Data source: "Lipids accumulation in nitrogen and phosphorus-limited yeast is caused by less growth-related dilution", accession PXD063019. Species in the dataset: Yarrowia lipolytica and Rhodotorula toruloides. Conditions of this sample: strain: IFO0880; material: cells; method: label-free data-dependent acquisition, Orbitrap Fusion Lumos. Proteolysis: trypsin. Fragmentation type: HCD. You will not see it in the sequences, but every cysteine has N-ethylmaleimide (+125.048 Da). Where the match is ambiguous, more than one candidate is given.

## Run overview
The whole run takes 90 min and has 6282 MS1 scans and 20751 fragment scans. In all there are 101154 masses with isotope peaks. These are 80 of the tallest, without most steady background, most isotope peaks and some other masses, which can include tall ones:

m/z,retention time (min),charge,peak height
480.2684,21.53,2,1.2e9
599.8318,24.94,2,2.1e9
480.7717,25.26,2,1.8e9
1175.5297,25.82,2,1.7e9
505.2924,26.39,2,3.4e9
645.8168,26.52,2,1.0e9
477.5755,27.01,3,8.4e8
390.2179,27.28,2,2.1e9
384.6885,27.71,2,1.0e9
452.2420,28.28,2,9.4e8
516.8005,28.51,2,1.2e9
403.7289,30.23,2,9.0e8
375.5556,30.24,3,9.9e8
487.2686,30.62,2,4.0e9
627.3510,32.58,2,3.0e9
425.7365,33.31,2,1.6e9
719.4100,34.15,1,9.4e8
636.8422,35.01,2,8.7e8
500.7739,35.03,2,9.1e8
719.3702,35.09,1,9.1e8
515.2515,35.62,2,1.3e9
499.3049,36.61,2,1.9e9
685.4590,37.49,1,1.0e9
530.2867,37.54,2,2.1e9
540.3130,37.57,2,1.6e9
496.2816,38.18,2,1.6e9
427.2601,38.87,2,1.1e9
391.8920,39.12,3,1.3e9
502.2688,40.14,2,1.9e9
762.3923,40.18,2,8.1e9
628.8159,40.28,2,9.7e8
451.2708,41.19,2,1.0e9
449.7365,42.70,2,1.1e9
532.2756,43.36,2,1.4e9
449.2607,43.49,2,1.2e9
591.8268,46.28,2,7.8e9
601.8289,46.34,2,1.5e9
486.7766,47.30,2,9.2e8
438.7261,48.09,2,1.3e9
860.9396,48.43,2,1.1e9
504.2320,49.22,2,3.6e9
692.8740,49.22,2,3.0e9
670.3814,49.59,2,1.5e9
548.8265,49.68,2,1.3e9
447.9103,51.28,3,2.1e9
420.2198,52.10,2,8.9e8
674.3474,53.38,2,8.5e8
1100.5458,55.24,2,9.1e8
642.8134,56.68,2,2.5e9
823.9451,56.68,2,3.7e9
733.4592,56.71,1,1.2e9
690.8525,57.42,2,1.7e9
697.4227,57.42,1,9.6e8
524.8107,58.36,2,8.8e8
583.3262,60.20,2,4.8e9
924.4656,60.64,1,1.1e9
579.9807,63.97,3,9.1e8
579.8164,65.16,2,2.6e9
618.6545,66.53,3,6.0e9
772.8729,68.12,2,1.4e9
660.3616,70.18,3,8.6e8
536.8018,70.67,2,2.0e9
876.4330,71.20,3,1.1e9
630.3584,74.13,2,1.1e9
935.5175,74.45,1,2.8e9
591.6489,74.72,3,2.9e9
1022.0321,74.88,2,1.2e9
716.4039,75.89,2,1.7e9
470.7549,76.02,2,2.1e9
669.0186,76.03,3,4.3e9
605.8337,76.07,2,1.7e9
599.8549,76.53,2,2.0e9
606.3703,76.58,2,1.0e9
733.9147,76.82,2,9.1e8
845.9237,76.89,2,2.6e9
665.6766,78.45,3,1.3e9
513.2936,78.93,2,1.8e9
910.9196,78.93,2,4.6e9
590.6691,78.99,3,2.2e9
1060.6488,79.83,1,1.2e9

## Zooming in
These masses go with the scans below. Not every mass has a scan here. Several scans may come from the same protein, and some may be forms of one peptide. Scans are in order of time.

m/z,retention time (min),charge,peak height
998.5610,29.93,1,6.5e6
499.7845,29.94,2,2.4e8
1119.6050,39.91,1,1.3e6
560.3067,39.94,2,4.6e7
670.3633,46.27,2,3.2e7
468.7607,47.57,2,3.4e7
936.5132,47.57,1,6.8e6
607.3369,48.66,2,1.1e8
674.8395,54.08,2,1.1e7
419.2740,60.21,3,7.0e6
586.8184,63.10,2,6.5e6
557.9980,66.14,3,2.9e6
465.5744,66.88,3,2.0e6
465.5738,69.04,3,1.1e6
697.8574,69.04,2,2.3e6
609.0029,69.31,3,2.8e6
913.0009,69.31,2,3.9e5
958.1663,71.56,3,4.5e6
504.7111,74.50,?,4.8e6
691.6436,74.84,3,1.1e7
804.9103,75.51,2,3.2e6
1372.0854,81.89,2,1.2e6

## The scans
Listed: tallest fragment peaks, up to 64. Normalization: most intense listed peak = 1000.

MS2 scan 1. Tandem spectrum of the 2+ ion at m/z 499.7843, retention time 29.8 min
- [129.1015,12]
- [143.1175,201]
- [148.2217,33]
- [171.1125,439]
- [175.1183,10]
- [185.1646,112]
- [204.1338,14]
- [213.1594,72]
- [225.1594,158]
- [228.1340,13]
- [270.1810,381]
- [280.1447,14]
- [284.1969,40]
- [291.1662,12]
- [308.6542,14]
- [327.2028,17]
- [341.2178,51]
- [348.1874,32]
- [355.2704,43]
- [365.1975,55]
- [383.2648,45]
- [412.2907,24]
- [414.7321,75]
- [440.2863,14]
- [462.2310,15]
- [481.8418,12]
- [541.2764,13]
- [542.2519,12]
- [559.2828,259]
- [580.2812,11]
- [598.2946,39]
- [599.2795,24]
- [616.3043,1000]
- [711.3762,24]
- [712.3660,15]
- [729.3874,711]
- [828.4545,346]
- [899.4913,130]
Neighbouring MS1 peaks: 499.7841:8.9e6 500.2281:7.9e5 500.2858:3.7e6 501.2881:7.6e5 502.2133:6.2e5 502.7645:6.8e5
Assigned peaks: 616.3043 y7; 729.3874 y8; 171.1125 b2; 270.1810 b3; 828.4545 y9; 559.2828 y6; 143.1175 a2; 899.4913 y10; 185.1646 internal VL-CO; 414.7321 y9²⁺; 213.1594 internal VL; 365.1975 y8²⁺; 341.2178 internal AVLG; 383.2648 b4; 355.2704 a4; 284.1969 internal AVL; 598.2946 y7-H2O; 348.1874 y4; 711.3762 y8-H2O; 599.2795 y7-NH3; 412.2907 a5; 712.3660 y8-NH3; 462.2310 y5; 440.2863 b5; 204.1338 y2; 308.6542 y7²⁺; 280.1447 y6²⁺; 541.2764 y6-H2O; 129.1015 y1-H2O; 291.1662 y3; 542.2519 y6-NH3
Possible identities:
* VAVLGPNGSGK (99%)
Source protein: Elongation factor 3 (FGENESH: predicted gene_12.28, A0A0K3CMT4)

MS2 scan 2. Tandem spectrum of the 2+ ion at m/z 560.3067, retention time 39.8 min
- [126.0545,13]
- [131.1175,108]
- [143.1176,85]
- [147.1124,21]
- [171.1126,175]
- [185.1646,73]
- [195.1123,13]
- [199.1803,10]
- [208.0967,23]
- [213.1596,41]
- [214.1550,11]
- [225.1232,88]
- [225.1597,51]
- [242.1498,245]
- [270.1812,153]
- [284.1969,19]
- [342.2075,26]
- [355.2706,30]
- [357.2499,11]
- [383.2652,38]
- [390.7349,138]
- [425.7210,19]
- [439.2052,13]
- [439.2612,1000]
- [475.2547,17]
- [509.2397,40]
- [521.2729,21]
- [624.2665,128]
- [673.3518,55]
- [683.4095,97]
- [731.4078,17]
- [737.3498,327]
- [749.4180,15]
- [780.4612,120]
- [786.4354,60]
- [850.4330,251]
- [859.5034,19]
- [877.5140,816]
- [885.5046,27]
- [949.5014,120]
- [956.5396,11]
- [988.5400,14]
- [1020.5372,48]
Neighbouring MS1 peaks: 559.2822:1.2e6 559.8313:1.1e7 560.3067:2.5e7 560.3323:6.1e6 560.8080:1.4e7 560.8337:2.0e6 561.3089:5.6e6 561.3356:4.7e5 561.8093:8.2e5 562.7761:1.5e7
Assigned peaks: 737.3498 y6; 850.4330 y7; 171.1126 b2; 270.1812 b3; 624.2665 y5; 949.5014 y8; 143.1176 a2; 786.4354 y7-CH4SO; 673.3518 y6-CH4SO; 1020.5372 y9; 509.2397 y4; 383.2652 b4; 355.2706 a4; 885.5046 y8-CH4SO; 147.1124 y1; 425.7210 y7²⁺; 284.1969 internal AVI; 475.2547 y8²⁺; 956.5396 y9-CH4SO
Possible identities:
* VAVIIDNM(+15.99)TK (99%)
Source protein: Elongation factor 3 (FGENESH: predicted gene_12.28, A0A0K3CMT4)
Probable second peptide in the scan: LQPPPQTPLK (2+), giving 242.1498 b2; 357.2499 y3; 683.4095 y6; 780.4612 y7; 877.5140 y8

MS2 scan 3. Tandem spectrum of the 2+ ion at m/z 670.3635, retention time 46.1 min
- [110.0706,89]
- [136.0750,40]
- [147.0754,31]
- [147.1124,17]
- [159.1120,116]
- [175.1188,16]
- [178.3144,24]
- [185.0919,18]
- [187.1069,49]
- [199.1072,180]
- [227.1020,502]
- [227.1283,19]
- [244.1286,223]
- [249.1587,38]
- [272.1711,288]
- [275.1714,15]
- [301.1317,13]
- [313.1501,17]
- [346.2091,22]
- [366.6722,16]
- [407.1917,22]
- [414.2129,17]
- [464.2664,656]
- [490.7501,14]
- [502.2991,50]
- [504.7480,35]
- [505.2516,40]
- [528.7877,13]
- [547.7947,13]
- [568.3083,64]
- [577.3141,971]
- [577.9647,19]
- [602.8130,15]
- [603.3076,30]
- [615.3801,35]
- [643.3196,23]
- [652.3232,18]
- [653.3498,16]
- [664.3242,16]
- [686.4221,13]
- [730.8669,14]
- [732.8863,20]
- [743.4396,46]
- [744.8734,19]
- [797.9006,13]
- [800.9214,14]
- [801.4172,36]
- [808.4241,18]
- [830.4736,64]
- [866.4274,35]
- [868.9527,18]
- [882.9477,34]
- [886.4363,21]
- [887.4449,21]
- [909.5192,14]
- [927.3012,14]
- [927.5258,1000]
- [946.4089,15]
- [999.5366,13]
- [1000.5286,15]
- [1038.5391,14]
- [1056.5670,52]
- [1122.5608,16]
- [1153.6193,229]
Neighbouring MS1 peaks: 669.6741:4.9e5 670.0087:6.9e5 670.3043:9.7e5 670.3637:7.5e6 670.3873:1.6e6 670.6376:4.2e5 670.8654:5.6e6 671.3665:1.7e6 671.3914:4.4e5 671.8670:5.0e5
Assigned peaks: 927.5258 y11; 577.3141 y13²⁺; 464.2664 y11²⁺; 227.1020 internal PE; 1153.6193 y13; 199.1072 internal PE-CO; 159.1120 a2; 830.4736 y10; 568.3083 y13-H2O²⁺; 1056.5670 y12; 502.2991 y6; 187.1069 b2; 743.4396 y9; 615.3801 y7; 346.2091 y4; 185.0919 internal PS; 313.1501 internal PSGA; 147.1124 y1; 275.1714 y3; 909.5192 y11-H2O; 528.7877 y12²⁺; 686.4221 y8
Possible identities:
* SVPEPSGALGVAGAK (99%)
Source protein: Threonine dehydratase (FGENESH: predicted gene_2.4, A0A0K3C5L0)

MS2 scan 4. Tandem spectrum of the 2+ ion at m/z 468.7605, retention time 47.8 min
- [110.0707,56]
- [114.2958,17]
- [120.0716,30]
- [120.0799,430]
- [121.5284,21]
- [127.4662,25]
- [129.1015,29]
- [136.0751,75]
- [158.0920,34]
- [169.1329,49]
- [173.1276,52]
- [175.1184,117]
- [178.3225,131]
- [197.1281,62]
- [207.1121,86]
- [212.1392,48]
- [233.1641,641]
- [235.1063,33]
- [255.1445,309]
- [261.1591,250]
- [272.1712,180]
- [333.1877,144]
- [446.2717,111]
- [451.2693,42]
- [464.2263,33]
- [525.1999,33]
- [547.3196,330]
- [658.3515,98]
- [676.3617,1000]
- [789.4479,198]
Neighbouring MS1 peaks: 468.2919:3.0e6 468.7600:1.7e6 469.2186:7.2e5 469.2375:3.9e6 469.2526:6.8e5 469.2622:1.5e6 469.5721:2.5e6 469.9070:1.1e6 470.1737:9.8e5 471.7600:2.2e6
Assigned peaks: 676.3617 y6; 233.1641 a2; 120.0799 immonium F; 547.3196 y5; 261.1591 b2; 789.4479 y7; 333.1877 y3; 175.1184 y1; 446.2717 y4; 658.3515 y6-H2O; 158.0920 y1-NH3
Possible identities:
* FLETLGTR (95%)
Source protein: Threonine dehydratase (FGENESH: predicted gene_2.4, A0A0K3C5L0)

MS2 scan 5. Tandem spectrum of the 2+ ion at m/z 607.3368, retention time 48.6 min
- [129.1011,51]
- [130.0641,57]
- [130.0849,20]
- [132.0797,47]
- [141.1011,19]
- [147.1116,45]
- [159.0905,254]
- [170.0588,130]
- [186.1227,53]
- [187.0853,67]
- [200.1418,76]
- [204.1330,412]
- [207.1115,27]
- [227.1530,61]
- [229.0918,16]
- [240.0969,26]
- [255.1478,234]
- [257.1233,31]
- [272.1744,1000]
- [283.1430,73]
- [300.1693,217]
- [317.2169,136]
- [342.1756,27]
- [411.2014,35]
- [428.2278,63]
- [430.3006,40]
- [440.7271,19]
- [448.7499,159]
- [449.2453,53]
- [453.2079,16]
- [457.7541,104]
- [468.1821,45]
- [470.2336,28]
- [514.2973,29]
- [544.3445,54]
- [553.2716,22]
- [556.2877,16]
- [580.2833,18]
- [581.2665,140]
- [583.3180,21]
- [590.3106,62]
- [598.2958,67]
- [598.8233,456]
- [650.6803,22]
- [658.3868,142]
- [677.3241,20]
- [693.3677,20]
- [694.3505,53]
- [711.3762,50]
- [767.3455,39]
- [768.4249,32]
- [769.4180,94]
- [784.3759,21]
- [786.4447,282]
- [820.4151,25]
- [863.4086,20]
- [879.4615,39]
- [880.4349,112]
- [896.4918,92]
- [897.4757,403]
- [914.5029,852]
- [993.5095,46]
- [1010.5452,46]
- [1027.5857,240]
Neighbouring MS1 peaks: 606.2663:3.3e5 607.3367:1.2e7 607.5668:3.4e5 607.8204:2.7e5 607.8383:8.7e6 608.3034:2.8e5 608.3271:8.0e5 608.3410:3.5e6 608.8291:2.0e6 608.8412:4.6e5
Assigned peaks: 272.1744 a2; 914.5029 y8; 598.8233 parent-NH3²⁺; 204.1330 y2; 897.4757 y8-NH3; 786.4447 y7; 159.0905 immonium W; 1027.5857 y9; 300.1693 b2; 658.3868 y6; 317.2169 y3; 880.4349 b7-NH3; 457.7541 y8²⁺; 769.4180 y7-NH3; 428.2278 b3; 544.3445 y5; 449.2453 y8-NH3²⁺; 186.1227 y2-H2O; 129.1011 y1-H2O; 1010.5452 b8; 993.5095 b8-NH3; 147.1116 y1; 430.3006 y4; 767.3455 b6-NH3; 411.2014 b3-NH3; 257.1233 internal QQ; 514.2973 y9²⁺; 470.2336 internal QNNL; 342.1756 internal NNL; 784.3759 b6; 130.0849 y1-NH3; 556.2877 b4; 229.0918 internal NN
Possible identities:
* WIQQNNLIGK (99%)
Source protein: Threonine dehydratase (FGENESH: predicted gene_2.4, A0A0K3C5L0)

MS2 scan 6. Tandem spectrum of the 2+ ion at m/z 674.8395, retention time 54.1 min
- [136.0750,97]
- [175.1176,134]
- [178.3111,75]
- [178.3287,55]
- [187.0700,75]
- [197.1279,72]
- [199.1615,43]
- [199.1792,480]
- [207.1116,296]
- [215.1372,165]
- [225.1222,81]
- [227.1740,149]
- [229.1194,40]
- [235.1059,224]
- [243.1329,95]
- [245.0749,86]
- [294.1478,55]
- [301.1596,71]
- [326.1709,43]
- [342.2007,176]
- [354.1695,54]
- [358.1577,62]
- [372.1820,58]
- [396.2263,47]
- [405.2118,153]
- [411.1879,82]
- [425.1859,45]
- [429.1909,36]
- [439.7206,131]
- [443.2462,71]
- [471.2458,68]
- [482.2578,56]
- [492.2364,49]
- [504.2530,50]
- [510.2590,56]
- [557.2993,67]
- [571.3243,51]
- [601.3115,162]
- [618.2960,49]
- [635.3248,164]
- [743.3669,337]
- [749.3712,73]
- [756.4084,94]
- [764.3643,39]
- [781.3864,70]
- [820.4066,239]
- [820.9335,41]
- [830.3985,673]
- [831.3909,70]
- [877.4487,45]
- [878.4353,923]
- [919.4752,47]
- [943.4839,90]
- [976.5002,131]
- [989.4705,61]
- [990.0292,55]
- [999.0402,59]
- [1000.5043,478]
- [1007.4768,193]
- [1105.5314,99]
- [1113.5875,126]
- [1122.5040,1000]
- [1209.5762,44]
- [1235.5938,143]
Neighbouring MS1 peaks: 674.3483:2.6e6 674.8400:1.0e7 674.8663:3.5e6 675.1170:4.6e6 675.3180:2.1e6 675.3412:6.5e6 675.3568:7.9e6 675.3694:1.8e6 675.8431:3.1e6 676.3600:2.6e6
Assigned peaks: 1122.5040 y9; 878.4353 y7; 199.1792 a2; 1007.4768 y8; 342.2007 b3; 227.1740 b2; 1235.5938 y10; 175.1176 y1; 439.7206 y7²⁺; 136.0750 immonium Y; 245.0749 internal DE; 443.2462 a4; 781.3864 y6; 471.2458 b4; 358.1577 internal LDE; 989.4705 y8-H2O; 504.2530 y8²⁺; 618.2960 y10²⁺; 229.1194 internal LD; 764.3643 y6-NH3
Possible identities:
* ILDEPTNYLDR (99%)
Source protein: Elongation factor 3 (FGENESH: predicted gene_12.28, A0A0K3CMT4)

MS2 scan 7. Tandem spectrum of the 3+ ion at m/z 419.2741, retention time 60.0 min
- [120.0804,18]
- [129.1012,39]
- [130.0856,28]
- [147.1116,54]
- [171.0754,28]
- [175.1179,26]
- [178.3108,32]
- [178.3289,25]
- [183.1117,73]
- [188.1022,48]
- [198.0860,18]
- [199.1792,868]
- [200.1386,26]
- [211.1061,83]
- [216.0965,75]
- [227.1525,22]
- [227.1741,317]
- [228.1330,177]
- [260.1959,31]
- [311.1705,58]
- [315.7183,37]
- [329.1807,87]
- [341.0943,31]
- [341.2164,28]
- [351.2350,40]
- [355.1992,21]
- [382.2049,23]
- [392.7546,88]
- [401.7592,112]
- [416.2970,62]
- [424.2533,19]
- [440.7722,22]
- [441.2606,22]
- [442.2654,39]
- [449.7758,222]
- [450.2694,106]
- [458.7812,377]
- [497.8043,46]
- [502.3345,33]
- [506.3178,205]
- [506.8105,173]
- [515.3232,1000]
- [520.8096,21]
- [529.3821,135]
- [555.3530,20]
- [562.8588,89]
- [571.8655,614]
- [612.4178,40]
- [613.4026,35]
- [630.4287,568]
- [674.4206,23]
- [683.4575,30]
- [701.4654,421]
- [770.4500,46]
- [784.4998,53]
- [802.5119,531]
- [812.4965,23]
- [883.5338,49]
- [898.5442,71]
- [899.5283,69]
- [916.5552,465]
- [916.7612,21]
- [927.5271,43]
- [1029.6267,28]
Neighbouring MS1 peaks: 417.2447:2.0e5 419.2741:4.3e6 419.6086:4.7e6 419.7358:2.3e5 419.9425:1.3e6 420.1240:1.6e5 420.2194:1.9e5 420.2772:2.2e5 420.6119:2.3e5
Assigned peaks: 515.3232 y9²⁺; 199.1792 a2; 571.8655 y10²⁺; 630.4287 y5; 802.5119 y7; 916.5552 y8; 701.4654 y6; 458.7812 y8²⁺; 227.1741 b2; 449.7758 y8-H2O²⁺; 506.3178 y9-H2O²⁺; 228.1330 internal LN; 506.8105 y9-NH3²⁺; 529.3821 y4; 401.7592 y7²⁺; 450.2694 y8-NH3²⁺; 562.8588 y10-H2O²⁺; 392.7546 y7-H2O²⁺; 329.1807 internal LNT; 216.0965 internal NT; 898.5442 y8-H2O; 899.5283 y8-NH3; 416.2970 y3; 311.1705 internal LNT-H2O; 147.1116 y1; 784.4998 y7-H2O; 188.1022 internal NT-CO; 351.2350 y6²⁺; 612.4178 y5-H2O; 442.2654 internal LLNT; 129.1012 y1-H2O; 315.7183 y5²⁺; 613.4026 y5-NH3; 260.1959 y2; 683.4575 y6-H2O; 341.2164 internal LLN; 130.0856 y1-NH3; 200.1386 y3-NH3²⁺; 555.3530 b5; 198.0860 internal NT-H2O
Possible identities:
* ILLNTATLRLK (99%)
Source protein: Elongation factor 3 (FGENESH: predicted gene_12.28, A0A0K3CMT4)

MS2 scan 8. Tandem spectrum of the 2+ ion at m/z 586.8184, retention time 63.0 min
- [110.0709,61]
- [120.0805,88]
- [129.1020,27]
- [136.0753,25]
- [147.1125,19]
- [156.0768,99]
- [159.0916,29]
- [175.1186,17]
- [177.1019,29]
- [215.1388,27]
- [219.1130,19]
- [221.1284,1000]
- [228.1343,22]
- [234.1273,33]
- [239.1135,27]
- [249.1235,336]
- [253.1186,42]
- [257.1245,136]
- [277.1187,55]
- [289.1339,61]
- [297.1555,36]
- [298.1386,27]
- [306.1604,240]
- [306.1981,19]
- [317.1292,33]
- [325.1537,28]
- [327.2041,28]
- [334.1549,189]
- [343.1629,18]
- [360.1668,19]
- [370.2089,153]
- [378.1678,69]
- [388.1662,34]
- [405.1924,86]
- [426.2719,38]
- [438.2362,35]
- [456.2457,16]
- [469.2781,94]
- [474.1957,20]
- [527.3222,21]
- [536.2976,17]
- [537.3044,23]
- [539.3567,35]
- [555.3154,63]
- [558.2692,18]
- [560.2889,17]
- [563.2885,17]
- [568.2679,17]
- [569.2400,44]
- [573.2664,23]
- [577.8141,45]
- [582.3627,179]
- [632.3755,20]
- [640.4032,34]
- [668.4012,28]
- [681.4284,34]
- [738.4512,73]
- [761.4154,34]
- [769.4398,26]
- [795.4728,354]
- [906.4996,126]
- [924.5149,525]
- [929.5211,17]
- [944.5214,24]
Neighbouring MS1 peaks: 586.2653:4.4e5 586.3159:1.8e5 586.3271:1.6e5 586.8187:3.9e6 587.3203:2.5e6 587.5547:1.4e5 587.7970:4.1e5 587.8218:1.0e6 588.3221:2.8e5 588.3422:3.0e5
Assigned peaks: 221.1284 a2; 924.5149 y9; 795.4728 y8; 249.1235 b2; 582.3627 y5; 370.2089 y3; 257.1245 y2; 906.4996 y9-H2O; 156.0768 y1; 469.2781 y4; 120.0805 immonium F; 738.4512 y7; 378.1678 b3; 110.0709 immonium H; 277.1187 internal FE; 577.8141 parent-H2O²⁺; 681.4284 y6; 327.2041 internal GGVL; 215.1388 internal IT; 239.1135 y2-H2O; 573.2664 b6-H2O; 474.1957 b5-H2O; 343.1629 internal EGGV; 536.2976 y10²⁺
Possible identities:
* TFEGGVLVITH (99%)
Source protein: Elongation factor 3 (FGENESH: predicted gene_12.28, A0A0K3CMT4)

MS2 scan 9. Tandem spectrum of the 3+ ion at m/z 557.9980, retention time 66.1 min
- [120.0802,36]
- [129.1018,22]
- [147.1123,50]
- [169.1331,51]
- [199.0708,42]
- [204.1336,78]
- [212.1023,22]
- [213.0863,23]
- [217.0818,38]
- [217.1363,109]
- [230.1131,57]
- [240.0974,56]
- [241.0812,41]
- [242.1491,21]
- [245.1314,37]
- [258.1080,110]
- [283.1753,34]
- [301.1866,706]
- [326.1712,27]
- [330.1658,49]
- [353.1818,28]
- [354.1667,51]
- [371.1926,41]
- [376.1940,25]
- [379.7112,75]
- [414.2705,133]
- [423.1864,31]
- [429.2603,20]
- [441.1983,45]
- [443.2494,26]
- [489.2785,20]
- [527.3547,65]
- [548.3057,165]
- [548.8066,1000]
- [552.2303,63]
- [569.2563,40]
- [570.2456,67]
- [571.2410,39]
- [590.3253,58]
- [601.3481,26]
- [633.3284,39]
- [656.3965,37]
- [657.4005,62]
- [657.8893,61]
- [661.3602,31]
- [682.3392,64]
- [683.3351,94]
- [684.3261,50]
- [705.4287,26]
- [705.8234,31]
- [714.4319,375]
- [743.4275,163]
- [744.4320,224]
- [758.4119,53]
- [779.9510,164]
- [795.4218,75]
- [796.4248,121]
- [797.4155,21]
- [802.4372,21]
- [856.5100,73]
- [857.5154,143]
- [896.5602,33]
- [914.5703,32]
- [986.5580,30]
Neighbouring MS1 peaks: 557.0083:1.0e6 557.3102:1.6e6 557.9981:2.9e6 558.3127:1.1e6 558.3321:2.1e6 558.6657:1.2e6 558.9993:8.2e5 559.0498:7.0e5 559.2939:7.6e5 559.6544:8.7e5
Assigned peaks: none
Possible identities: no confident match

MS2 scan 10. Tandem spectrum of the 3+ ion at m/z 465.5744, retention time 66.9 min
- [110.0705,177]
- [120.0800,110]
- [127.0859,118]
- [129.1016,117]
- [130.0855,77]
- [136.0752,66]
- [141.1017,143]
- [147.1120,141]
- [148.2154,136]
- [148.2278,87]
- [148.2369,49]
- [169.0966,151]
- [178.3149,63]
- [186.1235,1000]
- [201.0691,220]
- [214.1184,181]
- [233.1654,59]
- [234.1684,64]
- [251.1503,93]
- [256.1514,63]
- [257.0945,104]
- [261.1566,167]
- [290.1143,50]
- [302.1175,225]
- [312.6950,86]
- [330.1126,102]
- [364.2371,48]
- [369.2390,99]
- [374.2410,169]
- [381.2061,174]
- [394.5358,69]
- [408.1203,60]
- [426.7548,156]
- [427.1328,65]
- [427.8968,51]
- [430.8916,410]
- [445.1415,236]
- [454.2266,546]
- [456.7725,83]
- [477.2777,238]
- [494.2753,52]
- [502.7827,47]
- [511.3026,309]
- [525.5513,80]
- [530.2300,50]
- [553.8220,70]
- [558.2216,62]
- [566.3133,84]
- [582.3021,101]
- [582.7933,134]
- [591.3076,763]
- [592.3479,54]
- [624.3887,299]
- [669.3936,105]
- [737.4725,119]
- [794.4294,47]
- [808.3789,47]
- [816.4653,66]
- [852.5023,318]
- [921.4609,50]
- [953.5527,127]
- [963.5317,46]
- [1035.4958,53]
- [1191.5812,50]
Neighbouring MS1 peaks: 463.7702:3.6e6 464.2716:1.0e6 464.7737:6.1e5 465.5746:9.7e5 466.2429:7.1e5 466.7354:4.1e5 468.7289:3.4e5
Assigned peaks: 186.1235 a2; 591.3076 y9²⁺; 852.5023 y7; 511.3026 y4; 624.3887 y5; 477.2777 y8²⁺; 445.1415 internal CTD; 302.1175 internal CT-CO; 214.1184 b2; 110.0705 immonium H; 374.2410 y3; 261.1566 y2; 426.7548 y7²⁺; 147.1120 y1; 582.7933 y9-NH3²⁺; 953.5527 y8; 737.4725 y6; 129.1016 y1-H2O; 330.1126 internal CT; 582.3021 y9-H2O²⁺; 369.2390 y6²⁺; 251.1503 internal LH; 312.6950 y5²⁺; 130.0855 y1-NH3; 427.1328 internal CTD-H2O; 256.1514 y4²⁺; 494.2753 y4-NH3; 364.2371 internal ILH
Possible identities:
* NVCTDILHLNK (99%)
Source protein: Elongation factor 3 (FGENESH: predicted gene_12.28, A0A0K3CMT4)

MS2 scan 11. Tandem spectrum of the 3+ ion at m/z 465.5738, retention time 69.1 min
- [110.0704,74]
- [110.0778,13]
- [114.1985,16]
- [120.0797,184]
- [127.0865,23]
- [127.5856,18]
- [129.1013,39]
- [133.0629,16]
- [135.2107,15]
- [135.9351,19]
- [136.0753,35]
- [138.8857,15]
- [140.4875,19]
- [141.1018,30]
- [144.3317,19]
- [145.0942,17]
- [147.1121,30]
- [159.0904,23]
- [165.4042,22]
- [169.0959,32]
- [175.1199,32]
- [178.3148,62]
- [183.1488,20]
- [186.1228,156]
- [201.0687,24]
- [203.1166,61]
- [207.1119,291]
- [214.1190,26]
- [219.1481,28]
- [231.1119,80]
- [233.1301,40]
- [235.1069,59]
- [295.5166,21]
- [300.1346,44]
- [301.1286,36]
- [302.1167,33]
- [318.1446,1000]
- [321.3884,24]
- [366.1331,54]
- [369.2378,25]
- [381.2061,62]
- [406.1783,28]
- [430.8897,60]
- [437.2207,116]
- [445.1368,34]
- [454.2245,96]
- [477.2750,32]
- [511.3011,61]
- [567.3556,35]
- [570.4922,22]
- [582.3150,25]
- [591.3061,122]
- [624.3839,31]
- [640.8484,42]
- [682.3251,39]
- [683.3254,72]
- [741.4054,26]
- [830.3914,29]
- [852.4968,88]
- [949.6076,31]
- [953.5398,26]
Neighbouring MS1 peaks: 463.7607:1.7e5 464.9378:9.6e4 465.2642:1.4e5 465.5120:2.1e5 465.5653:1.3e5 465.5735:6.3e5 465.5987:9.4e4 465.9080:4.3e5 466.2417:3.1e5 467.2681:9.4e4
The same precursor as scan 10, but 2 min later. Shared peaks include that scan's y1, y4, y5, y6²⁺, y7, y8, y8²⁺ and y9²⁺.
Assigned peaks: 186.1228 a2; 591.3061 y9²⁺; 852.4968 y7; 110.0704 immonium H; 511.3011 y4; 129.1013 y1-H2O; 477.2750 y8²⁺; 624.3839 y5; 147.1121 y1; 214.1190 b2; 953.5398 y8; 369.2378 y6²⁺
Possible identities:
* NVCTDILHLNK (99%)
Source protein: Elongation factor 3 (FGENESH: predicted gene_12.28, A0A0K3CMT4)

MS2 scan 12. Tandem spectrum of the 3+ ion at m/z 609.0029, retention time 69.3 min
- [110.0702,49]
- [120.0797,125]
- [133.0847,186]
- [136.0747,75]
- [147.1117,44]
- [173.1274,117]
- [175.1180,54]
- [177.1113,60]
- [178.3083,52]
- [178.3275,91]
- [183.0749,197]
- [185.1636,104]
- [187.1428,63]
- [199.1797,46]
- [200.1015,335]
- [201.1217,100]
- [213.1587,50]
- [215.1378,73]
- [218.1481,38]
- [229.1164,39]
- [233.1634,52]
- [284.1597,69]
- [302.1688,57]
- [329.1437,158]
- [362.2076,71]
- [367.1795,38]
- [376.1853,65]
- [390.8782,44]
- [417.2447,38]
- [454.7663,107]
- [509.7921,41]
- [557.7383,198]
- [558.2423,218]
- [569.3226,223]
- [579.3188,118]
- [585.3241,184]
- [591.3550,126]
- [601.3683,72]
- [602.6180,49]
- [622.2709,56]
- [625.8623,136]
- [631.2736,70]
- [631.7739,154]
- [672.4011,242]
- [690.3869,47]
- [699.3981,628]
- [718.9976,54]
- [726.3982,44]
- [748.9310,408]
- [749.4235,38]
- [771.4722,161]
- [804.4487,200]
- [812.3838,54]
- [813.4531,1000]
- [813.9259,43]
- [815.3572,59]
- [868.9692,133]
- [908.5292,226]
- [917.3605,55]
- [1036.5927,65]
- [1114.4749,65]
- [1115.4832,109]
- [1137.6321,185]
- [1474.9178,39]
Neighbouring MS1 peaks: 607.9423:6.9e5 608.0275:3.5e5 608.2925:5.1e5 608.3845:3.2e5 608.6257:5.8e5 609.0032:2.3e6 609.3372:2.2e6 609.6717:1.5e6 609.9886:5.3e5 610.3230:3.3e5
Assigned peaks: 813.4531 y14²⁺; 699.3981 y12²⁺; 748.9310 y13²⁺; 200.1015 b2; 672.4011 y6; 908.5292 y8; 569.3226 y10²⁺; 804.4487 y14-H2O²⁺; 183.0749 b2-NH3; 1137.6321 y10; 585.3241 y15³⁺; 771.4722 y7; 329.1437 b3; 625.8623 y11²⁺; 868.9692 y15-NH3²⁺; 120.0797 immonium F; 454.7663 y8²⁺; 201.1217 internal EV-CO; 215.1378 internal IT; 601.3683 y5; 362.2076 internal FIT; 1036.5927 y9; 376.1853 internal EVF; 187.1428 internal IT-CO; 175.1180 y1; 110.0702 immonium H; 690.3869 y12-H2O²⁺; 509.7921 y9-H2O²⁺; 229.1164 internal EV; 417.2447 y3
Possible identities:
* AQEVFITQHVAAIIER (99%)
Source protein: Threonine/serine exporter-like N-terminal domain-containing protein (AAT19DRAFT_8591, A0A2T0AHQ1)

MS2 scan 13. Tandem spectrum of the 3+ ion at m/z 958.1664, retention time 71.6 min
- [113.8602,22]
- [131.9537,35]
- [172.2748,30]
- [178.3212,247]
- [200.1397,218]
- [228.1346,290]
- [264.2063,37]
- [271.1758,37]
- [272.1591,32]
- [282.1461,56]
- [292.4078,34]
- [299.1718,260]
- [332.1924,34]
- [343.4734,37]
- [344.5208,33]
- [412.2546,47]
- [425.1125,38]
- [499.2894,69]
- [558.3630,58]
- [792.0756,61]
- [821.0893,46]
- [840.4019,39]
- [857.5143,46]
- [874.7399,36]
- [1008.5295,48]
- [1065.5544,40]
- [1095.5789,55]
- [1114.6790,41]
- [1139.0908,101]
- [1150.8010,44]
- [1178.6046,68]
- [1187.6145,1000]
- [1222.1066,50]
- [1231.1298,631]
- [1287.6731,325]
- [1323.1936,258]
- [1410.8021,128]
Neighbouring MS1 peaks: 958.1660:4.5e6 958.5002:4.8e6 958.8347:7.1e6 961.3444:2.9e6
Assigned peaks: 1187.6145 y24²⁺; 1231.1298 y25²⁺; 1287.6731 y26²⁺; 228.1346 b2; 299.1718 b3; 1323.1936 y27²⁺; 200.1397 a2; 1410.8021 y14; 1139.0908 y23²⁺; 499.2894 b5; 1178.6046 y24-H2O²⁺; 558.3630 y5; 282.1461 b3-NH3; 1095.5789 y22²⁺; 1008.5295 y20²⁺; 412.2546 b4; 857.5143 y8; 840.4019 b9-NH3; 271.1758 a3; 332.1924 y3; 272.1591 internal ALS
Possible identities:
* NLALSPSSSSTSSDKPQASGLAIDLIQGK (90%)
Source protein: BY PROTMAP: gi|472588149|gb|EMS25621.1| NAD dependent oxidoreductase [Rhodosporidium toruloides NP11] gi|647395935|emb|CDR37846.1| RHTO0S03e00276g1_1 [Rhodosporidium toruloides] (FGENESH: predicted gene_8.43, A0A0K3CI78)

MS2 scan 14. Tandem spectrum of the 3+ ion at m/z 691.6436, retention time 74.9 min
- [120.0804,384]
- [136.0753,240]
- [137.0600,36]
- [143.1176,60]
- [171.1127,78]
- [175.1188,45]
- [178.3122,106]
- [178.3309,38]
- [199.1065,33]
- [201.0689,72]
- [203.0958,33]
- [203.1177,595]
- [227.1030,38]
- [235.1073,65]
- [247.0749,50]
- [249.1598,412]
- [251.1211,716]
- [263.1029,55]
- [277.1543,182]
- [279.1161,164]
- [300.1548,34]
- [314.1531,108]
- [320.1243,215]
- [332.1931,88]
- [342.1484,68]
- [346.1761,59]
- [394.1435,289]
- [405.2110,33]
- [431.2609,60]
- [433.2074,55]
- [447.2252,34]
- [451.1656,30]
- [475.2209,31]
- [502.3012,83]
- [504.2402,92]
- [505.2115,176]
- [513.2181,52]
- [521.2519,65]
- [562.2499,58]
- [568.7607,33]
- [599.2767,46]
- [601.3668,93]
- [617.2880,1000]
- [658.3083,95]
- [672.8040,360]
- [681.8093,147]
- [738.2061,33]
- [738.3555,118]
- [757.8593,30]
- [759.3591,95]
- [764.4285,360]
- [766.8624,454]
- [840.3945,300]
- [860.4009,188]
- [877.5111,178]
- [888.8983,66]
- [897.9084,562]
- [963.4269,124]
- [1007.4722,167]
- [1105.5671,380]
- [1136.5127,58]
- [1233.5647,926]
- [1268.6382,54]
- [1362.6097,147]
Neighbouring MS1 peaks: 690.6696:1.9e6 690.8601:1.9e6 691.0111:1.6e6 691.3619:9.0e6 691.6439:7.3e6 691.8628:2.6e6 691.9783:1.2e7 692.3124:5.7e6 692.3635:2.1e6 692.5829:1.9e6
Assigned peaks: 617.2880 y10²⁺; 1233.5647 y10; 251.1211 a2; 897.9084 y15²⁺; 766.8624 y13²⁺; 120.0804 immonium F; 672.8040 y11-H2O²⁺; 840.3945 y14²⁺; 394.1435 b3; 320.1243 internal DFG; 860.4009 y7; 1007.4722 y8; 279.1161 b2; 1362.6097 y11; 681.8093 y11²⁺; 963.4269 y16²⁺; 738.3555 y12²⁺; 658.3083 y5; 759.3591 y6; 504.2402 y8²⁺; 171.1127 internal GL; 888.8983 y15-H2O²⁺; 235.1073 internal DF-CO; 521.2519 y4; 143.1176 internal GL-CO; 1136.5127 y9; 433.2074 internal DFGL; 263.1029 internal DF; 247.0749 internal MD; 175.1188 y1; 227.1030 internal EP; 300.1548 internal GLE; 447.2252 internal FGLE; 568.7607 y9²⁺; 199.1065 internal EP-CO; 475.2209 internal PEFT; 757.8593 y13-H2O²⁺; 451.1656 internal MDFG
Possible identities:
* FMDFGLEPEFTTHNTMR (99%)
Source protein: Elongation factor 3 (FGENESH: predicted gene_12.28, A0A0K3CMT4)

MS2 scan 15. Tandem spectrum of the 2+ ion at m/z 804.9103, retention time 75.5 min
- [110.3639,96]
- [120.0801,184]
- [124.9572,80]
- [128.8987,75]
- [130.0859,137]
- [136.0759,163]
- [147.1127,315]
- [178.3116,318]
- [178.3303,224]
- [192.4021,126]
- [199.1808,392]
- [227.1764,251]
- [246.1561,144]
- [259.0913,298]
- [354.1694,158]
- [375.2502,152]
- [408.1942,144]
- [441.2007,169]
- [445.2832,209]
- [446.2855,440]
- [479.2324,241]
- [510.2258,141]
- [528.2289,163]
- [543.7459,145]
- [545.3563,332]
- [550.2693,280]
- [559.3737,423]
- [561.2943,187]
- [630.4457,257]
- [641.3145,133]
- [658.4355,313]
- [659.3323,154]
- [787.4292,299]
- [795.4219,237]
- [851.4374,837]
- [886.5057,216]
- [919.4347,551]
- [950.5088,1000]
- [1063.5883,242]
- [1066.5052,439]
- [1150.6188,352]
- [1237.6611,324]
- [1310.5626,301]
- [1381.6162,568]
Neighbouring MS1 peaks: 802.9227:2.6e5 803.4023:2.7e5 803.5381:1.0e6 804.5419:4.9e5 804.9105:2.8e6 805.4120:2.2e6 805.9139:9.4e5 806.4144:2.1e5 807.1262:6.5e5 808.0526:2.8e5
Assigned peaks: 950.5088 y10; 851.4374 y9; 1150.6188 y12; 1237.6611 y13; 147.1127 y1; 259.0913 b2; 550.2693 y6; 1063.5883 y11; 479.2324 y5; 886.5057 y10-CH4SO; 441.2007 b4-H2O; 528.2289 b5-H2O; 354.1694 b3-H2O; 659.3323 b6; 408.1942 y4; 130.0859 y1-NH3; 641.3145 b6-H2O
Possible identities:
* EELSSIVSTLAAGGM(+15.99)K (99%)
Source protein: Threonine dehydratase (FGENESH: predicted gene_2.4, A0A0K3C5L0)

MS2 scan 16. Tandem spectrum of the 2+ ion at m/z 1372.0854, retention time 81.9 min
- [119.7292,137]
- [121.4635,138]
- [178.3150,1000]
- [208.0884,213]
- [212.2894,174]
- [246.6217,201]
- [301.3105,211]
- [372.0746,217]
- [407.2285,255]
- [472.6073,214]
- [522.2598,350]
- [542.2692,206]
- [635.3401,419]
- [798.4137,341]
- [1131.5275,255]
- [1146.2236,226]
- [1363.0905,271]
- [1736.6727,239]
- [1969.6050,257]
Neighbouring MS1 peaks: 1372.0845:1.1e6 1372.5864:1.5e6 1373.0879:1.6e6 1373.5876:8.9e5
Assigned peaks: none
Possible identities: unassigned

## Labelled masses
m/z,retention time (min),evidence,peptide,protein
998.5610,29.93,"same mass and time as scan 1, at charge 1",VAVLGPNGSGK,Elongation factor 3 (A0A0K3CMT4)
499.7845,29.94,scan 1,VAVLGPNGSGK,Elongation factor 3 (A0A0K3CMT4)
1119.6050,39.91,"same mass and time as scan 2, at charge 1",VAVIIDNM(+15.99)TK,Elongation factor 3 (A0A0K3CMT4)
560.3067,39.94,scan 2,VAVIIDNM(+15.99)TK,Elongation factor 3 (A0A0K3CMT4)
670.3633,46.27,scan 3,SVPEPSGALGVAGAK,Threonine dehydratase (A0A0K3C5L0)
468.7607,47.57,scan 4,FLETLGTR,Threonine dehydratase (A0A0K3C5L0)
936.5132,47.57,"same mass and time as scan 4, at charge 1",FLETLGTR,Threonine dehydratase (A0A0K3C5L0)
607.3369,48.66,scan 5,WIQQNNLIGK,Threonine dehydratase (A0A0K3C5L0)
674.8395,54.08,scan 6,ILDEPTNYLDR,Elongation factor 3 (A0A0K3CMT4)
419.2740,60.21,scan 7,ILLNTATLRLK,Elongation factor 3 (A0A0K3CMT4)
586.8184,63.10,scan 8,TFEGGVLVITH,Elongation factor 3 (A0A0K3CMT4)
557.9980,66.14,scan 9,unknown,-
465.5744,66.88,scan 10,NVCTDILHLNK,Elongation factor 3 (A0A0K3CMT4)
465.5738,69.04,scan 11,NVCTDILHLNK,Elongation factor 3 (A0A0K3CMT4)
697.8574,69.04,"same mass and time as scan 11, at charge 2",NVCTDILHLNK,Elongation factor 3 (A0A0K3CMT4)
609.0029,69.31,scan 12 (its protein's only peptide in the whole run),AQEVFITQHVAAIIER,Threonine/serine exporter-like N-terminal domain-containing protein (A0A2T0AHQ1) (rests on one peptide)
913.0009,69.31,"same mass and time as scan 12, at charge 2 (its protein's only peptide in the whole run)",AQEVFITQHVAAIIER,Threonine/serine exporter-like N-terminal domain-containing protein (A0A2T0AHQ1) (rests on one peptide)
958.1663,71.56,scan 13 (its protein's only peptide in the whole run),NLALSPSSSSTSSDKPQASGLAIDLIQGK,BY PROTMAP: gi|472588149|gb|EMS25621.1| NAD dependent oxidoreductase [Rhodosporidium toruloides NP11] gi|647395935|emb|CDR37846.1| RHTO0S03e00276g1_1 [Rhodosporidium toruloides] (A0A0K3CI78) (rests on one peptide)
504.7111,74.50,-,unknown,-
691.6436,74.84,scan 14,FMDFGLEPEFTTHNTMR,Elongation factor 3 (A0A0K3CMT4)
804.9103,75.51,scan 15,EELSSIVSTLAAGGM(+15.99)K,Threonine dehydratase (A0A0K3C5L0)
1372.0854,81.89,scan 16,unknown,-

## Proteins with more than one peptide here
- Scans 1, 2, 6, 7, 8, 10, 11 and 14: 7 peptides of Elongation factor 3 (FGENESH: predicted gene_12.28, A0A0K3CMT4). These scans cover residues 294-303, 479-489, 643-653, 736-746, 909-925, 949-959 and 971-981 of its 1073 residues.
- Scans 3, 4, 5 and 15: 4 peptides of Threonine dehydratase (FGENESH: predicted gene_2.4, A0A0K3C5L0). These scans cover residues 358-372, 374-383, 495-510 and 554-561 of its 628 residues.